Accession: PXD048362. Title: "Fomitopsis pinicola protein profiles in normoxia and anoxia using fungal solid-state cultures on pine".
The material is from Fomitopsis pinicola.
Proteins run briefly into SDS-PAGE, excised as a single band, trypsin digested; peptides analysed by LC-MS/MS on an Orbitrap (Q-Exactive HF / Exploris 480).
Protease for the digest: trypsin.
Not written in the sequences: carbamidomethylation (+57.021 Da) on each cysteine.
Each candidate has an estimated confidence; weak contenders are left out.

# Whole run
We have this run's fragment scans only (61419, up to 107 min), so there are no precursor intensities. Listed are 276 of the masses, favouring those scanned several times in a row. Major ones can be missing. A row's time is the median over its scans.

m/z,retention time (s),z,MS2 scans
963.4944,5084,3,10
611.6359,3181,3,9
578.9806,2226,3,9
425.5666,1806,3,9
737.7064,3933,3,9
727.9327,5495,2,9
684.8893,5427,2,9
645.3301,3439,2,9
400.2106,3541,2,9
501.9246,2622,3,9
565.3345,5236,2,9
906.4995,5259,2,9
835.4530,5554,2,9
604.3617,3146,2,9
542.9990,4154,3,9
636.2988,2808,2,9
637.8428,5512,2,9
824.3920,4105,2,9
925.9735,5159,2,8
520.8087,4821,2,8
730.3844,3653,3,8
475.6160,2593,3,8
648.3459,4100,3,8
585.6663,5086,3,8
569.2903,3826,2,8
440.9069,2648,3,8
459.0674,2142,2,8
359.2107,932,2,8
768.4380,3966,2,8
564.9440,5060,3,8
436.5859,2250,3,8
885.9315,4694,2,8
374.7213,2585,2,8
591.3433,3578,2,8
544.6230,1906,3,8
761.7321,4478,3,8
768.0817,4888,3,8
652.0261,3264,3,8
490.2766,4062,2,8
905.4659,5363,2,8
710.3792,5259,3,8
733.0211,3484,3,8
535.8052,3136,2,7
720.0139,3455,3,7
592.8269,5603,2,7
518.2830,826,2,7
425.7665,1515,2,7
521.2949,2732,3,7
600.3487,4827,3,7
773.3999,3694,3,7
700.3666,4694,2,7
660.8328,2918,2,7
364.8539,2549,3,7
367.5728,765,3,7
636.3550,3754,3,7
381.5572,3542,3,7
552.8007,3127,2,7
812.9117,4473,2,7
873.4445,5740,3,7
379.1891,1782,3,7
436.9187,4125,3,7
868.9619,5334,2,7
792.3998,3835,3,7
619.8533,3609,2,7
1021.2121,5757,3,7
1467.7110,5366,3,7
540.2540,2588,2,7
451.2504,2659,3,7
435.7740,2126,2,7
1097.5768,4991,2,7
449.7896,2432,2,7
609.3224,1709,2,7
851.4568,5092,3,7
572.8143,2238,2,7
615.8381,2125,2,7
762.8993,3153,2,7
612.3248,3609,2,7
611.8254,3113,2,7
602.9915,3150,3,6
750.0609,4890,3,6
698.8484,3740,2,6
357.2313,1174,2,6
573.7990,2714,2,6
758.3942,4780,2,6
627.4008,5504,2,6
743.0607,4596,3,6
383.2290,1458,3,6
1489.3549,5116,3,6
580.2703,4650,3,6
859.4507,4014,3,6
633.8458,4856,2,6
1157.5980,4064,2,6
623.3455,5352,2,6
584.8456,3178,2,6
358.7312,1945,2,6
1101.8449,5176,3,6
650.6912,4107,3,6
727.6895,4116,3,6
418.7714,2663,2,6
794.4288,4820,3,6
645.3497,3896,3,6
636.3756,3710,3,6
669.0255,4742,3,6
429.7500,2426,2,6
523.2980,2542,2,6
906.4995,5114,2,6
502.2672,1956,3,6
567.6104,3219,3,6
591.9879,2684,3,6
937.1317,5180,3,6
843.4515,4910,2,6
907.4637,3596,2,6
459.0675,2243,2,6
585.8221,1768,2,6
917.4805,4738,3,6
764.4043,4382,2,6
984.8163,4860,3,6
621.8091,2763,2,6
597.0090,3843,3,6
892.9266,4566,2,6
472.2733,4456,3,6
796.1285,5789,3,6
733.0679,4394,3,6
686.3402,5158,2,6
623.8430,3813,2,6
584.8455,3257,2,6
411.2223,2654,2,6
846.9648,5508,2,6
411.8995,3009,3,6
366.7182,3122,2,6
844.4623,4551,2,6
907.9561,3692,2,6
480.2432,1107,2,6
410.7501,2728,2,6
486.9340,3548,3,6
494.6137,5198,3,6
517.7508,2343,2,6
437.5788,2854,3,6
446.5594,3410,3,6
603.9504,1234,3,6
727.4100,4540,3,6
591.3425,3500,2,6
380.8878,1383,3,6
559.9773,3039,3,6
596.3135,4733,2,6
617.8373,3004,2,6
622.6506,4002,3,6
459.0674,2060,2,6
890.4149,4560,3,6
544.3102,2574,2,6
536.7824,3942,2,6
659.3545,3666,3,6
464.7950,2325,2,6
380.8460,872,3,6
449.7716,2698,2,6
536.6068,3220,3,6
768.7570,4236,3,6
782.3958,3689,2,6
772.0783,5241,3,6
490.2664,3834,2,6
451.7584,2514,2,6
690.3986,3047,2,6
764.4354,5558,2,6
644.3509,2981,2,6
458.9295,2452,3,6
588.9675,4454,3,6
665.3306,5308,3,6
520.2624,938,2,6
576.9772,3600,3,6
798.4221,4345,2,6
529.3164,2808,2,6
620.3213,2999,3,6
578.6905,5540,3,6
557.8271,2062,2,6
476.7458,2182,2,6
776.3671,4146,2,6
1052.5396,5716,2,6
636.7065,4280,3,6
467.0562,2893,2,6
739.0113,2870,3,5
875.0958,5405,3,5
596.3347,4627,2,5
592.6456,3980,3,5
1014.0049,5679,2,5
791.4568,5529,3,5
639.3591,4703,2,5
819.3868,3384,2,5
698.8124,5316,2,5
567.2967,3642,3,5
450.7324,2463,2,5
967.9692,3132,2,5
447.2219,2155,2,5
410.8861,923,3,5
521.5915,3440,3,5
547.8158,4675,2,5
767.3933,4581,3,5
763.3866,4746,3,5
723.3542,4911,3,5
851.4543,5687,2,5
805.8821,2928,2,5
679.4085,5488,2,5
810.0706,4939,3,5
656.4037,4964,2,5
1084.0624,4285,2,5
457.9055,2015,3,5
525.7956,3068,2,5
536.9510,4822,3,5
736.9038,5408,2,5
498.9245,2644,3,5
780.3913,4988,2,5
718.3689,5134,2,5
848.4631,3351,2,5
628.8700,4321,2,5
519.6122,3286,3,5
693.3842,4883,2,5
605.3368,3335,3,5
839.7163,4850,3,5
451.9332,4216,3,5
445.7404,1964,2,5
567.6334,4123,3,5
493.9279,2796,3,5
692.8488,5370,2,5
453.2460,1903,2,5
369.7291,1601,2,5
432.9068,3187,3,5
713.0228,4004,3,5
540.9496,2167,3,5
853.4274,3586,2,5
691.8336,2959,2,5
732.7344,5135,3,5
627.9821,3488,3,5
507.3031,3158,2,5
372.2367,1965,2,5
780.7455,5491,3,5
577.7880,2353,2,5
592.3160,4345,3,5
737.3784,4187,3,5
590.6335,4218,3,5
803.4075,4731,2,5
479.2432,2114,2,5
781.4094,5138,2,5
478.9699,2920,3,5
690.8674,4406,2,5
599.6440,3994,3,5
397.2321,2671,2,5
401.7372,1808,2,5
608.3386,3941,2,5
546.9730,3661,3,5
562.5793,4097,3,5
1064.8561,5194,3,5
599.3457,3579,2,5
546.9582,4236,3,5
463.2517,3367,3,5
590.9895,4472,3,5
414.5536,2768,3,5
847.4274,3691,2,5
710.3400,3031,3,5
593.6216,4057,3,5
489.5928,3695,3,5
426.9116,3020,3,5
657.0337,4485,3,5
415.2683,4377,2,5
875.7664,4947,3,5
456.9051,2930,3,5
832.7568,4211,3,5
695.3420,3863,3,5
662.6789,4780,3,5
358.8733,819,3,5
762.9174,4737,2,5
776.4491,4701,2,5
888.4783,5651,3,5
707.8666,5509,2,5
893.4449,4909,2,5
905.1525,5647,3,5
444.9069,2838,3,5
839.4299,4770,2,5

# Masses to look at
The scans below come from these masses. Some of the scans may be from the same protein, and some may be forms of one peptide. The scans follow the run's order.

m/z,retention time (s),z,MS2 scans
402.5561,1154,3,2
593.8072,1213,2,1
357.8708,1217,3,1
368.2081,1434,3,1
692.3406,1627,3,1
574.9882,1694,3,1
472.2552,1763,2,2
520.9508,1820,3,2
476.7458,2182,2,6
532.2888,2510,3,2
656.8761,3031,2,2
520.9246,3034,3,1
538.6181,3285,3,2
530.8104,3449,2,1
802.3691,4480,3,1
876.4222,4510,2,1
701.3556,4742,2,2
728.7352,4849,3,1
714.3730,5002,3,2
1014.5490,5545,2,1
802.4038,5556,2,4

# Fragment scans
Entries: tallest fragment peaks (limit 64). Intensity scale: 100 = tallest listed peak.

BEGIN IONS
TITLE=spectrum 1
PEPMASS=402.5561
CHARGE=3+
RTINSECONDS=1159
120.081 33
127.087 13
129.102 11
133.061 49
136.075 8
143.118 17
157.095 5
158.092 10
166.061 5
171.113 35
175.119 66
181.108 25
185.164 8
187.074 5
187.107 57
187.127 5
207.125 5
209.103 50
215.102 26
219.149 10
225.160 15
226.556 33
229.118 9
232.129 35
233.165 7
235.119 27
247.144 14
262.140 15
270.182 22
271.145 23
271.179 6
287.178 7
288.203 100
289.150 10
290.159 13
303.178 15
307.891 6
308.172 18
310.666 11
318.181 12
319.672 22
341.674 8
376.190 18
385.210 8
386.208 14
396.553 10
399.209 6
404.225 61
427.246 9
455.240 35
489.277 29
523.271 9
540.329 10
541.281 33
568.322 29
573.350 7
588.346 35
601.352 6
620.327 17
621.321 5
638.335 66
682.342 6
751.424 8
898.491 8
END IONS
Peptide: HAVFLPHTAGR
ID confidence: 99%
Alternative assignments: n/a
From: Small ribosomal subunit protein uS7 domain-containing protein (FOMPIDRAFT_1022768, S8ECD5, Fomitopsis schrenkii)
Fragment ions: y1 at 175.119; y3 at 303.178; y4 at 404.225; y5 at 541.281; y5^2 at 271.145; y6 at 638.335; y6^2 at 319.672; y7 at 751.424; y8 at 898.491; b2 at 209.103; b3 at 308.172; b4 at 455.240; b5 at 568.322; y1-NH3 at 158.092; y5-H2O at 523.271; y5-H2O^2 at 262.140; y6-H2O at 620.327; y6-H2O^2 at 310.666; b3-H2O at 290.159; a2 at 181.108; a4 at 427.246; a5 at 540.329; p-H2O^3 at 396.553; int. AV-CO at 143.118; int. AV at 171.113; int. PH-CO at 207.125; int. VF-CO at 219.149; int. PH at 235.119; int. VF at 247.144; int. AVF at 318.181; immonium F at 120.081

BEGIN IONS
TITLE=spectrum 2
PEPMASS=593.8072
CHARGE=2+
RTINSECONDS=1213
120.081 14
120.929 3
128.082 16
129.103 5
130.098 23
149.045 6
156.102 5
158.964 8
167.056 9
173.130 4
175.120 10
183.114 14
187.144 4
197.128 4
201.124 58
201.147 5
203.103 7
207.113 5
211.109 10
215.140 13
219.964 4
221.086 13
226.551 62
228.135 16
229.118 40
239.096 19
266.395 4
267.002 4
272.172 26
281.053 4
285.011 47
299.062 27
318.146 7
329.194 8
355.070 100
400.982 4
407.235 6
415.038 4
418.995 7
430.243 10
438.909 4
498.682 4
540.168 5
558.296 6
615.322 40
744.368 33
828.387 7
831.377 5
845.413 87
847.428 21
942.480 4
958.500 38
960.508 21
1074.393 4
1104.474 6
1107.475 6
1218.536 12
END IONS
Peptide: EVITEGQTGPR
ID confidence: 99%
Alternative assignments: n/a
From: XPG-I domain-containing protein (FOMPIDRAFT_1059005, S8FXY2, Fomitopsis schrenkii)
Fragment ions: y1 at 175.120; y2 at 272.172; y3 at 329.194; y4 at 430.243; y5 at 558.296; y6 at 615.322; y7 at 744.368; y8 at 845.413; y9 at 958.500; b2 at 229.118; y8-NH3 at 828.387; b2-H2O at 211.109; a2 at 201.124

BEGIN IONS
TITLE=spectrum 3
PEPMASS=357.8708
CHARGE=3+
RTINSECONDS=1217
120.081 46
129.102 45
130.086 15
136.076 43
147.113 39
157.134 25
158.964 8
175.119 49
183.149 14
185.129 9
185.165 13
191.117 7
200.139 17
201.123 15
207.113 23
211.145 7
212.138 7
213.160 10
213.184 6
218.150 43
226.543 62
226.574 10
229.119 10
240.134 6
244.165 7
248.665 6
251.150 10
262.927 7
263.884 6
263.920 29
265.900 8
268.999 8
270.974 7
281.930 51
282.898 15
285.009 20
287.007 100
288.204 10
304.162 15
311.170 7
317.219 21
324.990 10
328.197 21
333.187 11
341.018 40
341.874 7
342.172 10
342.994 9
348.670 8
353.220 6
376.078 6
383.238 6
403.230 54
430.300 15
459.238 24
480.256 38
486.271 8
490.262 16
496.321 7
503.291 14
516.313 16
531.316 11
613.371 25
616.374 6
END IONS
Peptide: KAQMPIVER
ID confidence: 99%
Alternative assignments: n/a
From: Small ribosomal subunit protein uS7 domain-containing protein (FOMPIDRAFT_1022768, S8ECD5, Fomitopsis schrenkii)
Fragment ions: y1 at 175.119; y2 at 304.162; y3 at 403.230; y4 at 516.313; y5 at 613.371; b2 at 200.139; b3 at 328.197; b4 at 459.238; b3-NH3 at 311.170

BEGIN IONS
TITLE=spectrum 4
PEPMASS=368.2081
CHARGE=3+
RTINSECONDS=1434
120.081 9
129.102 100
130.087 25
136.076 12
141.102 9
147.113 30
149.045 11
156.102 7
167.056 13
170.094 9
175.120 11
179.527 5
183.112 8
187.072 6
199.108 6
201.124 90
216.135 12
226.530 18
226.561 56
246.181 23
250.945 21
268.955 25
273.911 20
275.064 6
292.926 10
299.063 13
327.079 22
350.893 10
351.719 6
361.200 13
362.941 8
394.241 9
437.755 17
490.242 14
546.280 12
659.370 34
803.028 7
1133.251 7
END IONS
Peptide: DLSKLNGEVK
ID confidence: 98%
Alternative assignments: n/a
From: Small ribosomal subunit protein uS7 domain-containing protein (FOMPIDRAFT_1022768, S8ECD5, Fomitopsis schrenkii)
Fragment ions: y1 at 147.113; y2 at 246.181; y5 at 546.280; y6 at 659.370; y7^2 at 394.241; y8^2 at 437.755; y1-H2O at 129.102; y1-NH3 at 130.087; a2 at 201.124

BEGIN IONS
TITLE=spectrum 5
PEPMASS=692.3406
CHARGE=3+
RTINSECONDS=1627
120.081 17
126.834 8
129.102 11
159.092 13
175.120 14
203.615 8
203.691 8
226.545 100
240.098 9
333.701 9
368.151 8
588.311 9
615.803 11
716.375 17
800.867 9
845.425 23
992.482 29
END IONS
Peptide: WKQQQQQQFEQNDAIR
ID confidence: 90%
Alternative assignments: n/a
From: XPG-I domain-containing protein (FOMPIDRAFT_1059005, S8FXY2, Fomitopsis schrenkii)
Fragment ions: y1 at 175.120; y5 at 588.311; y6 at 716.375; y7 at 845.425; y8 at 992.482; b9^2 at 615.803; immonium F at 120.081; immonium W at 159.092

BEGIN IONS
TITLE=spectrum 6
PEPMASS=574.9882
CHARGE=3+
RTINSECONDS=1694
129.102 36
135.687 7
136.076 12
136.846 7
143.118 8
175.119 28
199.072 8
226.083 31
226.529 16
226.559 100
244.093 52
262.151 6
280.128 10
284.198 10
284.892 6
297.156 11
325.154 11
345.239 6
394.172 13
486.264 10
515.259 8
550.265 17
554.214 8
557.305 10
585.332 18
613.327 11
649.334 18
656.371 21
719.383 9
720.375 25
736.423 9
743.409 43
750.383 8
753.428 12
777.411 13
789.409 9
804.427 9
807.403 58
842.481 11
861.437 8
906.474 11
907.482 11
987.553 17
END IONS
Peptide: KQLQTHPLSVLSESR
ID confidence: 90%
Alternative assignments: n/a
From: XPG-I domain-containing protein (FOMPIDRAFT_1059005, S8FXY2, Fomitopsis schrenkii)
Fragment ions: y1 at 175.119; y2 at 262.151; y7 at 777.411; y9 at 987.553; y11^2 at 613.327; b6 at 736.423; y14-NH3^2 at 789.409; b6-NH3 at 719.383
Probable second peptide in the scan: ENVSAVM[Oxidation]IDR, charge 2, m/z 575.28; its peaks: b2 at 244.093; y4 at 550.265; y5 at 649.334; y6 at 720.375; y7 at 807.403; y8 at 906.474

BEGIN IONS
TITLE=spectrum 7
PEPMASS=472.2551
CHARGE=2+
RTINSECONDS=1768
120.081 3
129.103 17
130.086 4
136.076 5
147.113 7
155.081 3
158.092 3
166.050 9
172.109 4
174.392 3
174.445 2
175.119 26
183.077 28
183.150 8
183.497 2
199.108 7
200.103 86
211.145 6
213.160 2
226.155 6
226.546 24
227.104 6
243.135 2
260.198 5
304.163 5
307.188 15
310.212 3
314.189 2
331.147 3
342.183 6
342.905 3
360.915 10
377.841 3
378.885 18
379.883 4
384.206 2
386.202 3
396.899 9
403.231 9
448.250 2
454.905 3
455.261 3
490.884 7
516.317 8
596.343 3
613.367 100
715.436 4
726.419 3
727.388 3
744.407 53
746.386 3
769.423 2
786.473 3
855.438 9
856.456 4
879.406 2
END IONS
Relative to scan 3, this peptide measures about 128.09 Da lighter. Recurring here: that scan's y1, y2, y3, y4 and y5. Moved by the same mass: that scan's b3 to 200.103 (b2 here), b4 to 331.147 (b3 here).
Peptide: AQMPIVER
ID confidence: 99%
Alternative assignments: n/a
From: Small ribosomal subunit protein uS7 domain-containing protein (FOMPIDRAFT_1022768, S8ECD5, Fomitopsis schrenkii)
Fragment ions: y1 at 175.119; y2 at 304.163; y3 at 403.231; y4 at 516.317; y5 at 613.367; y5^2 at 307.188; y6 at 744.407; b2 at 200.103; b3 at 331.147; y1-NH3 at 158.092; y3-NH3 at 386.202; y5-NH3 at 596.343; y6-NH3 at 727.388; y7-NH3 at 855.438; b2-NH3 at 183.077; a2 at 172.109; int. PI-CO at 183.150; int. PI at 211.145; int. IV at 213.160; int. PIV at 310.212; int. MPI at 342.183

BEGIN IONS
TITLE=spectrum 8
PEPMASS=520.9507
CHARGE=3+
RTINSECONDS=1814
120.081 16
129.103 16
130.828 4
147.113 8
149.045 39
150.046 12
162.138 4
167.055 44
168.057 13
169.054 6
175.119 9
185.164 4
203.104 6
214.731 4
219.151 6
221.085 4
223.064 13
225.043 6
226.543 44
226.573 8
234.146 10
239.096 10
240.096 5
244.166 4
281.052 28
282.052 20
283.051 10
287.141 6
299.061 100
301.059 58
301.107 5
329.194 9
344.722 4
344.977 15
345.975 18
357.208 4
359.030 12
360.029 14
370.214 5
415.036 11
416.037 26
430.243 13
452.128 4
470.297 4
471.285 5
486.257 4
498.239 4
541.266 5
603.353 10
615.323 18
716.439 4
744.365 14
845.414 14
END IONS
Relative to scan 2, the neutral mass is about 374.23 Da heavier. Shared peaks include that scan's y1, y3, y4, y6, y7 and y8. Moved by the same mass: that scan's b2 to 603.353 (b5 here).
Peptide: FVKEVITEGQTGPR
ID confidence: 99%
Alternative assignments: n/a
From: XPG-I domain-containing protein (FOMPIDRAFT_1059005, S8FXY2, Fomitopsis schrenkii)
Fragment ions: y1 at 175.119; y3 at 329.194; y4 at 430.243; y6 at 615.323; y7 at 744.365; y8 at 845.414; b5 at 603.353; b6 at 716.439; a2 at 219.151; immonium F at 120.081

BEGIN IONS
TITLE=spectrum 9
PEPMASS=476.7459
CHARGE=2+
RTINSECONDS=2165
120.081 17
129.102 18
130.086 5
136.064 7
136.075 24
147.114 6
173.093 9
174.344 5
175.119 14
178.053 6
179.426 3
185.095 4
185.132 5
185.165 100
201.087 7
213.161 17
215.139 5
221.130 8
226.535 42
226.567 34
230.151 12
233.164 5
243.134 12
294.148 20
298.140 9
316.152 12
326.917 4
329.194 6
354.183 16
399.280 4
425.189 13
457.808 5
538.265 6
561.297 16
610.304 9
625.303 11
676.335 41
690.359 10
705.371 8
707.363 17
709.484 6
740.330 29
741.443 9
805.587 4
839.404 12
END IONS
Peptide: LVDSLMM[Oxidation]K
ID confidence: 95%
Alternative assignments: n/a
From: Small ribosomal subunit protein uS7 domain-containing protein (FOMPIDRAFT_1022768, S8ECD5, Fomitopsis schrenkii)
Fragment ions: y1 at 147.114; y2 at 294.148; y3 at 425.189; y4 at 538.265; y5 at 625.303; y6 at 740.330; y7 at 839.404; b2 at 213.161; y1-H2O at 129.102; y1-NH3 at 130.086; y2-CH4SO at 230.151; y6-CH4SO at 676.335; a2 at 185.165; int. DSL-H2O at 298.140; int. DSL at 316.152

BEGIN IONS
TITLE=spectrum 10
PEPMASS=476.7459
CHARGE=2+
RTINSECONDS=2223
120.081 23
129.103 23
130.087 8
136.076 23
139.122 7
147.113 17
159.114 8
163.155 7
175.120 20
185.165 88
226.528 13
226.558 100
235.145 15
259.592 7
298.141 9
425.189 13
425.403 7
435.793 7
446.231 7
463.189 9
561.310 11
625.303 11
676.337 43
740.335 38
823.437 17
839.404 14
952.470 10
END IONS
The same precursor as scan 9. Recurring here: that scan's y1, y3, y5, y6 and y7.
Peptide: LVDSLMM[Oxidation]K
ID confidence: 55%
Alternative assignments: LVDSLM[Oxidation]MK, probability 40%
From: Small ribosomal subunit protein uS7 domain-containing protein (FOMPIDRAFT_1022768, S8ECD5, Fomitopsis schrenkii)
Fragment ions under the best match: y1 at 147.113; y3 at 425.189; y5 at 625.303; y6 at 740.335; y7 at 839.404; y1-H2O at 129.103; y1-NH3 at 130.087; y5-CH4SO at 561.310; y6-CH4SO at 676.337; a2 at 185.165

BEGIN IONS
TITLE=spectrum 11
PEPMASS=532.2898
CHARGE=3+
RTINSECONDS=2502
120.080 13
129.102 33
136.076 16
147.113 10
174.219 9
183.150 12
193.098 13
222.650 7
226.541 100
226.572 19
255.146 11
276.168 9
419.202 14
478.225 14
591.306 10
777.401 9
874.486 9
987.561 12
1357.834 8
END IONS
Peptide: QLQTHPLSVLSESR
ID confidence: 90%
Alternative assignments: n/a
From: XPG-I domain-containing protein (FOMPIDRAFT_1059005, S8FXY2, Fomitopsis schrenkii)
Fragment ions: y4 at 478.225; y5 at 591.306; y7 at 777.401; y9 at 987.561

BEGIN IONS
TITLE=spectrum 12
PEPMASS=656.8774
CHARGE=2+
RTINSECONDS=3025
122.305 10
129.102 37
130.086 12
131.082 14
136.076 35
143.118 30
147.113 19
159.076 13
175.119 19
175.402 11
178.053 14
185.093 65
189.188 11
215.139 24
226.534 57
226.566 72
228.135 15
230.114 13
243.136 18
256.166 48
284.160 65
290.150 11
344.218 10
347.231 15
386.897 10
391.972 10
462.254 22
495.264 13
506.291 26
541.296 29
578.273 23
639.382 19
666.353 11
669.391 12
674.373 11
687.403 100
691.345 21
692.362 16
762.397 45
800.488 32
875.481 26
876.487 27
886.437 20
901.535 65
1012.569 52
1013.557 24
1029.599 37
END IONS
Peptide: [Acetyl]-AAVQTLPKDLSK
ID confidence: 99%
Alternative assignments: n/a
From: Small ribosomal subunit protein uS7 domain-containing protein (FOMPIDRAFT_1022768, S8ECD5, Fomitopsis schrenkii)
Fragment ions: y1 at 147.113; y3 at 347.231; y4 at 462.254; y6 at 687.403; y7 at 800.488; y8 at 901.535; y9 at 1029.599; b2 at 185.093; b3 at 284.160; y1-H2O at 129.102; y1-NH3 at 130.086; y6-H2O at 669.391; y9-NH3 at 1012.569; y9-H2O^2 at 506.291; a3 at 256.166; int. TL at 215.139; int. VQ at 228.135; int. QT at 230.114; int. PKDLS at 541.296

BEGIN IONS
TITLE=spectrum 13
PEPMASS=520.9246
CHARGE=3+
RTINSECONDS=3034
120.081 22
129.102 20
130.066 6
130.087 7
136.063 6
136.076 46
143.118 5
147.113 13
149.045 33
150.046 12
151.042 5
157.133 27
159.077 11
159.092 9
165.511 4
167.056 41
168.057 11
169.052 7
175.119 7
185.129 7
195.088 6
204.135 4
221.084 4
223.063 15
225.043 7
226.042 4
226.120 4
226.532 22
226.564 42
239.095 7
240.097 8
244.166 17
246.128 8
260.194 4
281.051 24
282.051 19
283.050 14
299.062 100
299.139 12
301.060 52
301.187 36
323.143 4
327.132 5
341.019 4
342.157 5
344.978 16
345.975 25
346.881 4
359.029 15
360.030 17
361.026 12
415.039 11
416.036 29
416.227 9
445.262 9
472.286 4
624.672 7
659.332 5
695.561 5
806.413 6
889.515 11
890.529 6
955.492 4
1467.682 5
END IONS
Peptide: VQGHFWFEQTPGK
ID confidence: 90%
Alternative assignments: n/a
From: XPG-I domain-containing protein (FOMPIDRAFT_1059005, S8FXY2, Fomitopsis schrenkii)
Fragment ions: y1 at 147.113; y2 at 204.135; y3 at 301.187; y6 at 659.332; y7 at 806.413; y1-H2O at 129.102; y1-NH3 at 130.087; immonium F at 120.081; immonium W at 159.092

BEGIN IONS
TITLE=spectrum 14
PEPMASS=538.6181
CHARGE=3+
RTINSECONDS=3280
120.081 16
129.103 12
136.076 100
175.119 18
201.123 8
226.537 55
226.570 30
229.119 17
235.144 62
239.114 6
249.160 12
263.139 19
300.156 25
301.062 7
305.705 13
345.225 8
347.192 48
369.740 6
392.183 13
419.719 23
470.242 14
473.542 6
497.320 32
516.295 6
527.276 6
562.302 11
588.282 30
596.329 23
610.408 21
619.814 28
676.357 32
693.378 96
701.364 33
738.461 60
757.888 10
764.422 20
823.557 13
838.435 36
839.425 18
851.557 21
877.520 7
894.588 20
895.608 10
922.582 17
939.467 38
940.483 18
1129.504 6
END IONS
Peptide: VYLDALTHLNNGQR
ID confidence: 99%
Alternative assignments: n/a
From: XPG-I domain-containing protein (FOMPIDRAFT_1059005, S8FXY2, Fomitopsis schrenkii)
Fragment ions: y1 at 175.119; y5 at 588.282; y6 at 701.364; y7 at 838.435; y7^2 at 419.719; y8 at 939.467; y8^2 at 470.242; y10^2 at 562.302; y11^2 at 619.814; y12^2 at 676.357; y13^2 at 757.888; b2 at 263.139; a2 at 235.144; int. LD-CO at 201.123; int. LD at 229.119; int. TH at 239.114; int. LDA at 300.156; int. YLD at 392.183; immonium Y at 136.076
Probable second peptide in the scan: RLNLLQLAPGGHLGR, charge 3, m/z 538.99; its peaks: y3 at 345.225; b4 at 497.320; y6 at 596.329; y7 at 693.378; b6 at 738.461; y8 at 764.422; b8 at 922.582

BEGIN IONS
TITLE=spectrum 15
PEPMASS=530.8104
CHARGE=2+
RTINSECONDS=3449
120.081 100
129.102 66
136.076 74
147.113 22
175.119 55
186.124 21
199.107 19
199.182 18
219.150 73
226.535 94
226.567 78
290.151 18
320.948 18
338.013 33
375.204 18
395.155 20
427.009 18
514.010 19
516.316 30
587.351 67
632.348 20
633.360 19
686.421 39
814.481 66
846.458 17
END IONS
Peptide: FVQVAEVLR
ID confidence: 99%
Alternative assignments: n/a
From: Ras GEF (DAEQUDRAFT_700547, A0A165UAV1, Daedalea quercina)
Fragment ions: y1 at 175.119; y4 at 516.316; y5 at 587.351; y6 at 686.421; y7 at 814.481; b3 at 375.204; a2 at 219.150; immonium F at 120.081

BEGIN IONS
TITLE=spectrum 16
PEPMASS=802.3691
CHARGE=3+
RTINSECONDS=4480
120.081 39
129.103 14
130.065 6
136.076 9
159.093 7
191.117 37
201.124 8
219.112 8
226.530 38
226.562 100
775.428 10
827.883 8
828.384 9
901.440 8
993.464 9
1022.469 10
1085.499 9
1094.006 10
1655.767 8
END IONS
Peptide: AFSGGPSFGTDDEKSCMLLVMR
ID confidence: 60%
Alternative assignments: n/a
From: XPG-I domain-containing protein (FOMPIDRAFT_1059005, S8FXY2, Fomitopsis schrenkii), if the peptide is right
Fragment ions: y14^2 at 827.883; y17^2 at 993.464; y20^2 at 1094.006; b2 at 219.112; y20-NH3^2 at 1085.499; a2 at 191.117; immonium F at 120.081; y14^2+i at 828.384

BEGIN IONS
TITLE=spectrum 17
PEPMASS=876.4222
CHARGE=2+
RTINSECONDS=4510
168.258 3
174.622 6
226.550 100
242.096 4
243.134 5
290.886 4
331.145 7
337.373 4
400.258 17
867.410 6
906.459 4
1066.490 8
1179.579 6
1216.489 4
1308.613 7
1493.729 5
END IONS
Peptide: QMALEICEETFPGVK
ID confidence: 90%
Alternative assignments: n/a
From: XPG-I domain-containing protein (FOMPIDRAFT_1059005, S8FXY2, Fomitopsis schrenkii)
Fragment ions: y4 at 400.258; y8 at 906.459; y9 at 1066.490; y10 at 1179.579; y11 at 1308.613; b3 at 331.145; b2-H2O at 242.096; p-H2O^2 at 867.410

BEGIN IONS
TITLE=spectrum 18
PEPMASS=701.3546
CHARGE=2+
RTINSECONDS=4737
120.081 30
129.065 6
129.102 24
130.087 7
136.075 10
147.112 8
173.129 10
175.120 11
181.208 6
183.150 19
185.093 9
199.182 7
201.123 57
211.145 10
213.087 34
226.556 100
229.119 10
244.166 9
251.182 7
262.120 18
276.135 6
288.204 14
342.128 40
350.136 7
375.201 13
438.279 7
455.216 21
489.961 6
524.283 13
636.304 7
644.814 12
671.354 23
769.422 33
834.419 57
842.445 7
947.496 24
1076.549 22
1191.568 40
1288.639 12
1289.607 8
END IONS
Peptide: LPDEIYFYVSR
ID confidence: 99%
Alternative assignments: n/a
From: XPG-I domain-containing protein (FOMPIDRAFT_1059005, S8FXY2, Fomitopsis schrenkii)
Fragment ions: y1 at 175.120; y4 at 524.283; y5 at 671.354; y6 at 834.419; y7 at 947.496; y8 at 1076.549; y9 at 1191.568; y10 at 1288.639; y10^2 at 644.814; b2 at 211.145; b4 at 455.216; y10-NH3^2 at 636.304; a2 at 183.150; int. PD-CO at 185.093; int. PD at 213.087; int. PDE at 342.128; immonium F at 120.081; immonium Y at 136.075

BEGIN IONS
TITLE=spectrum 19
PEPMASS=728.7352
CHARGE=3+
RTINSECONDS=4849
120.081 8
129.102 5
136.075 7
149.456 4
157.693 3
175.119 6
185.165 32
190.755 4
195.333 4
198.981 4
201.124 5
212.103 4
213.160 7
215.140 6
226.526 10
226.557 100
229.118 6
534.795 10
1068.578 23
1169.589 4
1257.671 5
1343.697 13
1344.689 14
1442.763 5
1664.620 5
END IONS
Peptide: VITSIDLVSSTPTFSFVSKR
ID confidence: 90%
Alternative assignments: n/a
From: XPG-I domain-containing protein (FOMPIDRAFT_1059005, S8FXY2, Fomitopsis schrenkii)
Fragment ions: y1 at 175.119; y9 at 1068.578; y9^2 at 534.795; y12 at 1343.697; y13 at 1442.763; b2 at 213.160; a2 at 185.165; immonium F at 120.081; y12+i at 1344.689

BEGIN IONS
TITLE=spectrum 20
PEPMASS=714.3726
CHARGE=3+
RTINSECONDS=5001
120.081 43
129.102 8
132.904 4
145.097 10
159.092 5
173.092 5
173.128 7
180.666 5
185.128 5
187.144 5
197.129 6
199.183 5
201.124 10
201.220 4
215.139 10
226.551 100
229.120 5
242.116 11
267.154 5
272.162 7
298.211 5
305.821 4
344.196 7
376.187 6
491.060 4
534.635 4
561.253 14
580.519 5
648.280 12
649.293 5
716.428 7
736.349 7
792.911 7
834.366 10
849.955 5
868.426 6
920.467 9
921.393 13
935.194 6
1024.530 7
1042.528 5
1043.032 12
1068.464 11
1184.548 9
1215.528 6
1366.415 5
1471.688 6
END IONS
Peptide: ATSLALISTVCNTFWSNKK
ID confidence: 90%
Alternative assignments: n/a
From: XPG-I domain-containing protein (FOMPIDRAFT_1059005, S8FXY2, Fomitopsis schrenkii)
Fragment ions: y8 at 1024.530; y9 at 1184.548; y12 at 1471.688; y12^2 at 736.349; y13^2 at 792.911; b2 at 173.092; y1-H2O at 129.102; b3-H2O at 242.116; a2 at 145.097; int. SLA at 272.162; int. LAL at 298.211; immonium F at 120.081; immonium W at 159.092

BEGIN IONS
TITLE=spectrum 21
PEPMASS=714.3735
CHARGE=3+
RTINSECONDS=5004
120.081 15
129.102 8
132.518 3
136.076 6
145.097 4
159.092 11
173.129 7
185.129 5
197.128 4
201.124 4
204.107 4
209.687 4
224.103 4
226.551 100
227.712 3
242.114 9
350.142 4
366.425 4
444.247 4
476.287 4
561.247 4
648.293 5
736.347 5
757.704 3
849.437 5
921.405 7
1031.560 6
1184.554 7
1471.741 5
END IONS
Peptide: ATSLALISTVCNTFWSNKK
ID confidence: 60%
Alternative assignments: n/a
From: XPG-I domain-containing protein (FOMPIDRAFT_1059005, S8FXY2, Fomitopsis schrenkii), if the peptide is right
Fragment ions: y4 at 476.287; y9 at 1184.554; y12^2 at 736.347; y14^2 at 849.437; b5 at 444.247; y1-H2O at 129.102; b3-H2O at 242.114; a2 at 145.097; immonium F at 120.081; immonium W at 159.092

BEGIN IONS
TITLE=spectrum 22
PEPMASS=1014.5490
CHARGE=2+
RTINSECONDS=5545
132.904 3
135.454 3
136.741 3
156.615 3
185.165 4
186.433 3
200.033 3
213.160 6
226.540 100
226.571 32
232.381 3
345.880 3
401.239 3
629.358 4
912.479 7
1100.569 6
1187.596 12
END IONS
Against scan 19, this peptide measures about 156.10 Da lighter. Recurring here: that scan's b2. Shifted by that mass: that scan's y9 to 912.479 (y8 here), y12 to 1187.596 (y11 here).
Peptide: VITSIDLVSSTPTFSFVSK
ID confidence: 90%
Alternative assignments: n/a
From: XPG-I domain-containing protein (FOMPIDRAFT_1059005, S8FXY2, Fomitopsis schrenkii)
Fragment ions: y8 at 912.479; y10 at 1100.569; y11 at 1187.596; b2 at 213.160; b4 at 401.239; b6 at 629.358; a2 at 185.165

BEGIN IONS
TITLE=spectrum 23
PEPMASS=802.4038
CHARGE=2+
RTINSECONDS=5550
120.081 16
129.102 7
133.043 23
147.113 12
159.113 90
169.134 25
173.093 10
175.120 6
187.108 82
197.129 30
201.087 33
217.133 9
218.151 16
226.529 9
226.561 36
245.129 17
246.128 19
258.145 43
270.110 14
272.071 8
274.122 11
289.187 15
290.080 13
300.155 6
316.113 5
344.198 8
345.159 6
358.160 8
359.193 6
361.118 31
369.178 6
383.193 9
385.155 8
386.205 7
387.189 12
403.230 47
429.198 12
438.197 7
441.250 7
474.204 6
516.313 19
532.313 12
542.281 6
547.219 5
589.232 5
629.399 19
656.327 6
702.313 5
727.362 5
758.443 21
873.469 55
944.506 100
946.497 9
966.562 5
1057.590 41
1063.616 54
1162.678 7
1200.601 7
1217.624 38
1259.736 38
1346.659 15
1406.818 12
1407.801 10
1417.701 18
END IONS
Peptide: SVAECLADELINAAK
ID confidence: 99%
Alternative assignments: n/a
From: Small ribosomal subunit protein uS7 domain-containing protein (FOMPIDRAFT_1022768, S8ECD5, Fomitopsis schrenkii)
Fragment ions: y1 at 147.113; y2 at 218.151; y3 at 289.187; y4 at 403.230; y5 at 516.313; y6 at 629.399; y7 at 758.443; y8 at 873.469; y9 at 944.506; y10 at 1057.590; y11 at 1217.624; y12 at 1346.659; y13 at 1417.701; b2 at 187.108; b3 at 258.145; b4 at 387.189; b5 at 547.219; y1-H2O at 129.102; y4-NH3 at 386.205; y11-NH3 at 1200.601; b4-H2O at 369.178; a2 at 159.113; a4 at 359.193; int. AE-CO at 173.093; int. AE at 201.087; int. CL-CO at 246.128; int. EC-H2O at 272.071; int. CL at 274.122; int. EC at 290.080; int. VAE at 300.155; int. ADE at 316.113; int. CLA at 345.159; int. DEL at 358.160; int. AEC at 361.118; int. LADE at 429.198; int. AECL at 474.204; immonium C(cam) at 133.043
Probable second peptide in the scan: VPFPVPTTYITVLR, charge 2, m/z 801.97; its peaks: y1 at 175.120; b2 at 197.129; b3 at 344.198; b4 at 441.250; y8 at 966.562; y9 at 1063.616; y10 at 1162.678; y11 at 1259.736

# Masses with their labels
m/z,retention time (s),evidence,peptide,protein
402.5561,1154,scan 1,HAVFLPHTAGR,Small ribosomal subunit protein uS7 domain-containing protein (S8ECD5)
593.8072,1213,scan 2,EVITEGQTGPR,XPG-I domain-containing protein (S8FXY2)
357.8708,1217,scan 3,KAQMPIVER,Small ribosomal subunit protein uS7 domain-containing protein (S8ECD5)
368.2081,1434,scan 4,DLSKLNGEVK,Small ribosomal subunit protein uS7 domain-containing protein (S8ECD5)
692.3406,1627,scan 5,WKQQQQQQFEQNDAIR,XPG-I domain-containing protein (S8FXY2)
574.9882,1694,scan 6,KQLQTHPLSVLSESR,XPG-I domain-containing protein (S8FXY2)
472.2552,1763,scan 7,AQMPIVER,Small ribosomal subunit protein uS7 domain-containing protein (S8ECD5)
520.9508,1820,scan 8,FVKEVITEGQTGPR,XPG-I domain-containing protein (S8FXY2)
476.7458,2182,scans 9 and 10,LVDSLMM[Oxidation]K,Small ribosomal subunit protein uS7 domain-containing protein (S8ECD5)
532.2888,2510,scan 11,QLQTHPLSVLSESR,XPG-I domain-containing protein (S8FXY2)
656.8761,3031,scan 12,[Acetyl]-AAVQTLPKDLSK,Small ribosomal subunit protein uS7 domain-containing protein (S8ECD5)
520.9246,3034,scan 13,VQGHFWFEQTPGK,XPG-I domain-containing protein (S8FXY2)
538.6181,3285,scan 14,VYLDALTHLNNGQR,XPG-I domain-containing protein (S8FXY2)
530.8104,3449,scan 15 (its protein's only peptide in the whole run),FVQVAEVLR,Ras GEF (A0A165UAV1) (rests on one peptide)
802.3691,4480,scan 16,AFSGGPSFGTDDEKSCMLLVMR (uncertain),"XPG-I domain-containing protein (S8FXY2), if the peptide is right"
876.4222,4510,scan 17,QMALEICEETFPGVK,XPG-I domain-containing protein (S8FXY2)
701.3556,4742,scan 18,LPDEIYFYVSR,XPG-I domain-containing protein (S8FXY2)
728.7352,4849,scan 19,VITSIDLVSSTPTFSFVSKR,XPG-I domain-containing protein (S8FXY2)
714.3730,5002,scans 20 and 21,ATSLALISTVCNTFWSNKK,XPG-I domain-containing protein (S8FXY2)
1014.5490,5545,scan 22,VITSIDLVSSTPTFSFVSK,XPG-I domain-containing protein (S8FXY2)
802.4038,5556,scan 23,SVAECLADELINAAK,Small ribosomal subunit protein uS7 domain-containing protein (S8ECD5)

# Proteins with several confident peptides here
- Scans 1, 3, 4, 7, 9, 10, 12 and 23: 7 peptides of Small ribosomal subunit protein uS7 domain-containing protein (FOMPIDRAFT_1022768, S8ECD5, Fomitopsis schrenkii). These scans cover residues 2-19, 44-54, 62-78 and 167-181 of its 203 residues.
- Scans 2, 5, 6, 8, 11, 13, 14, 17, 18, 19, 20 and 22: 12 peptides of XPG-I domain-containing protein (FOMPIDRAFT_1059005, S8FXY2, Fomitopsis schrenkii). These scans cover residues 14-28, 92-107, 194-213, 346-356, 389-434, 677-690 and 704-718 of its 767 residues. Scans 16 and 21 may belong here too.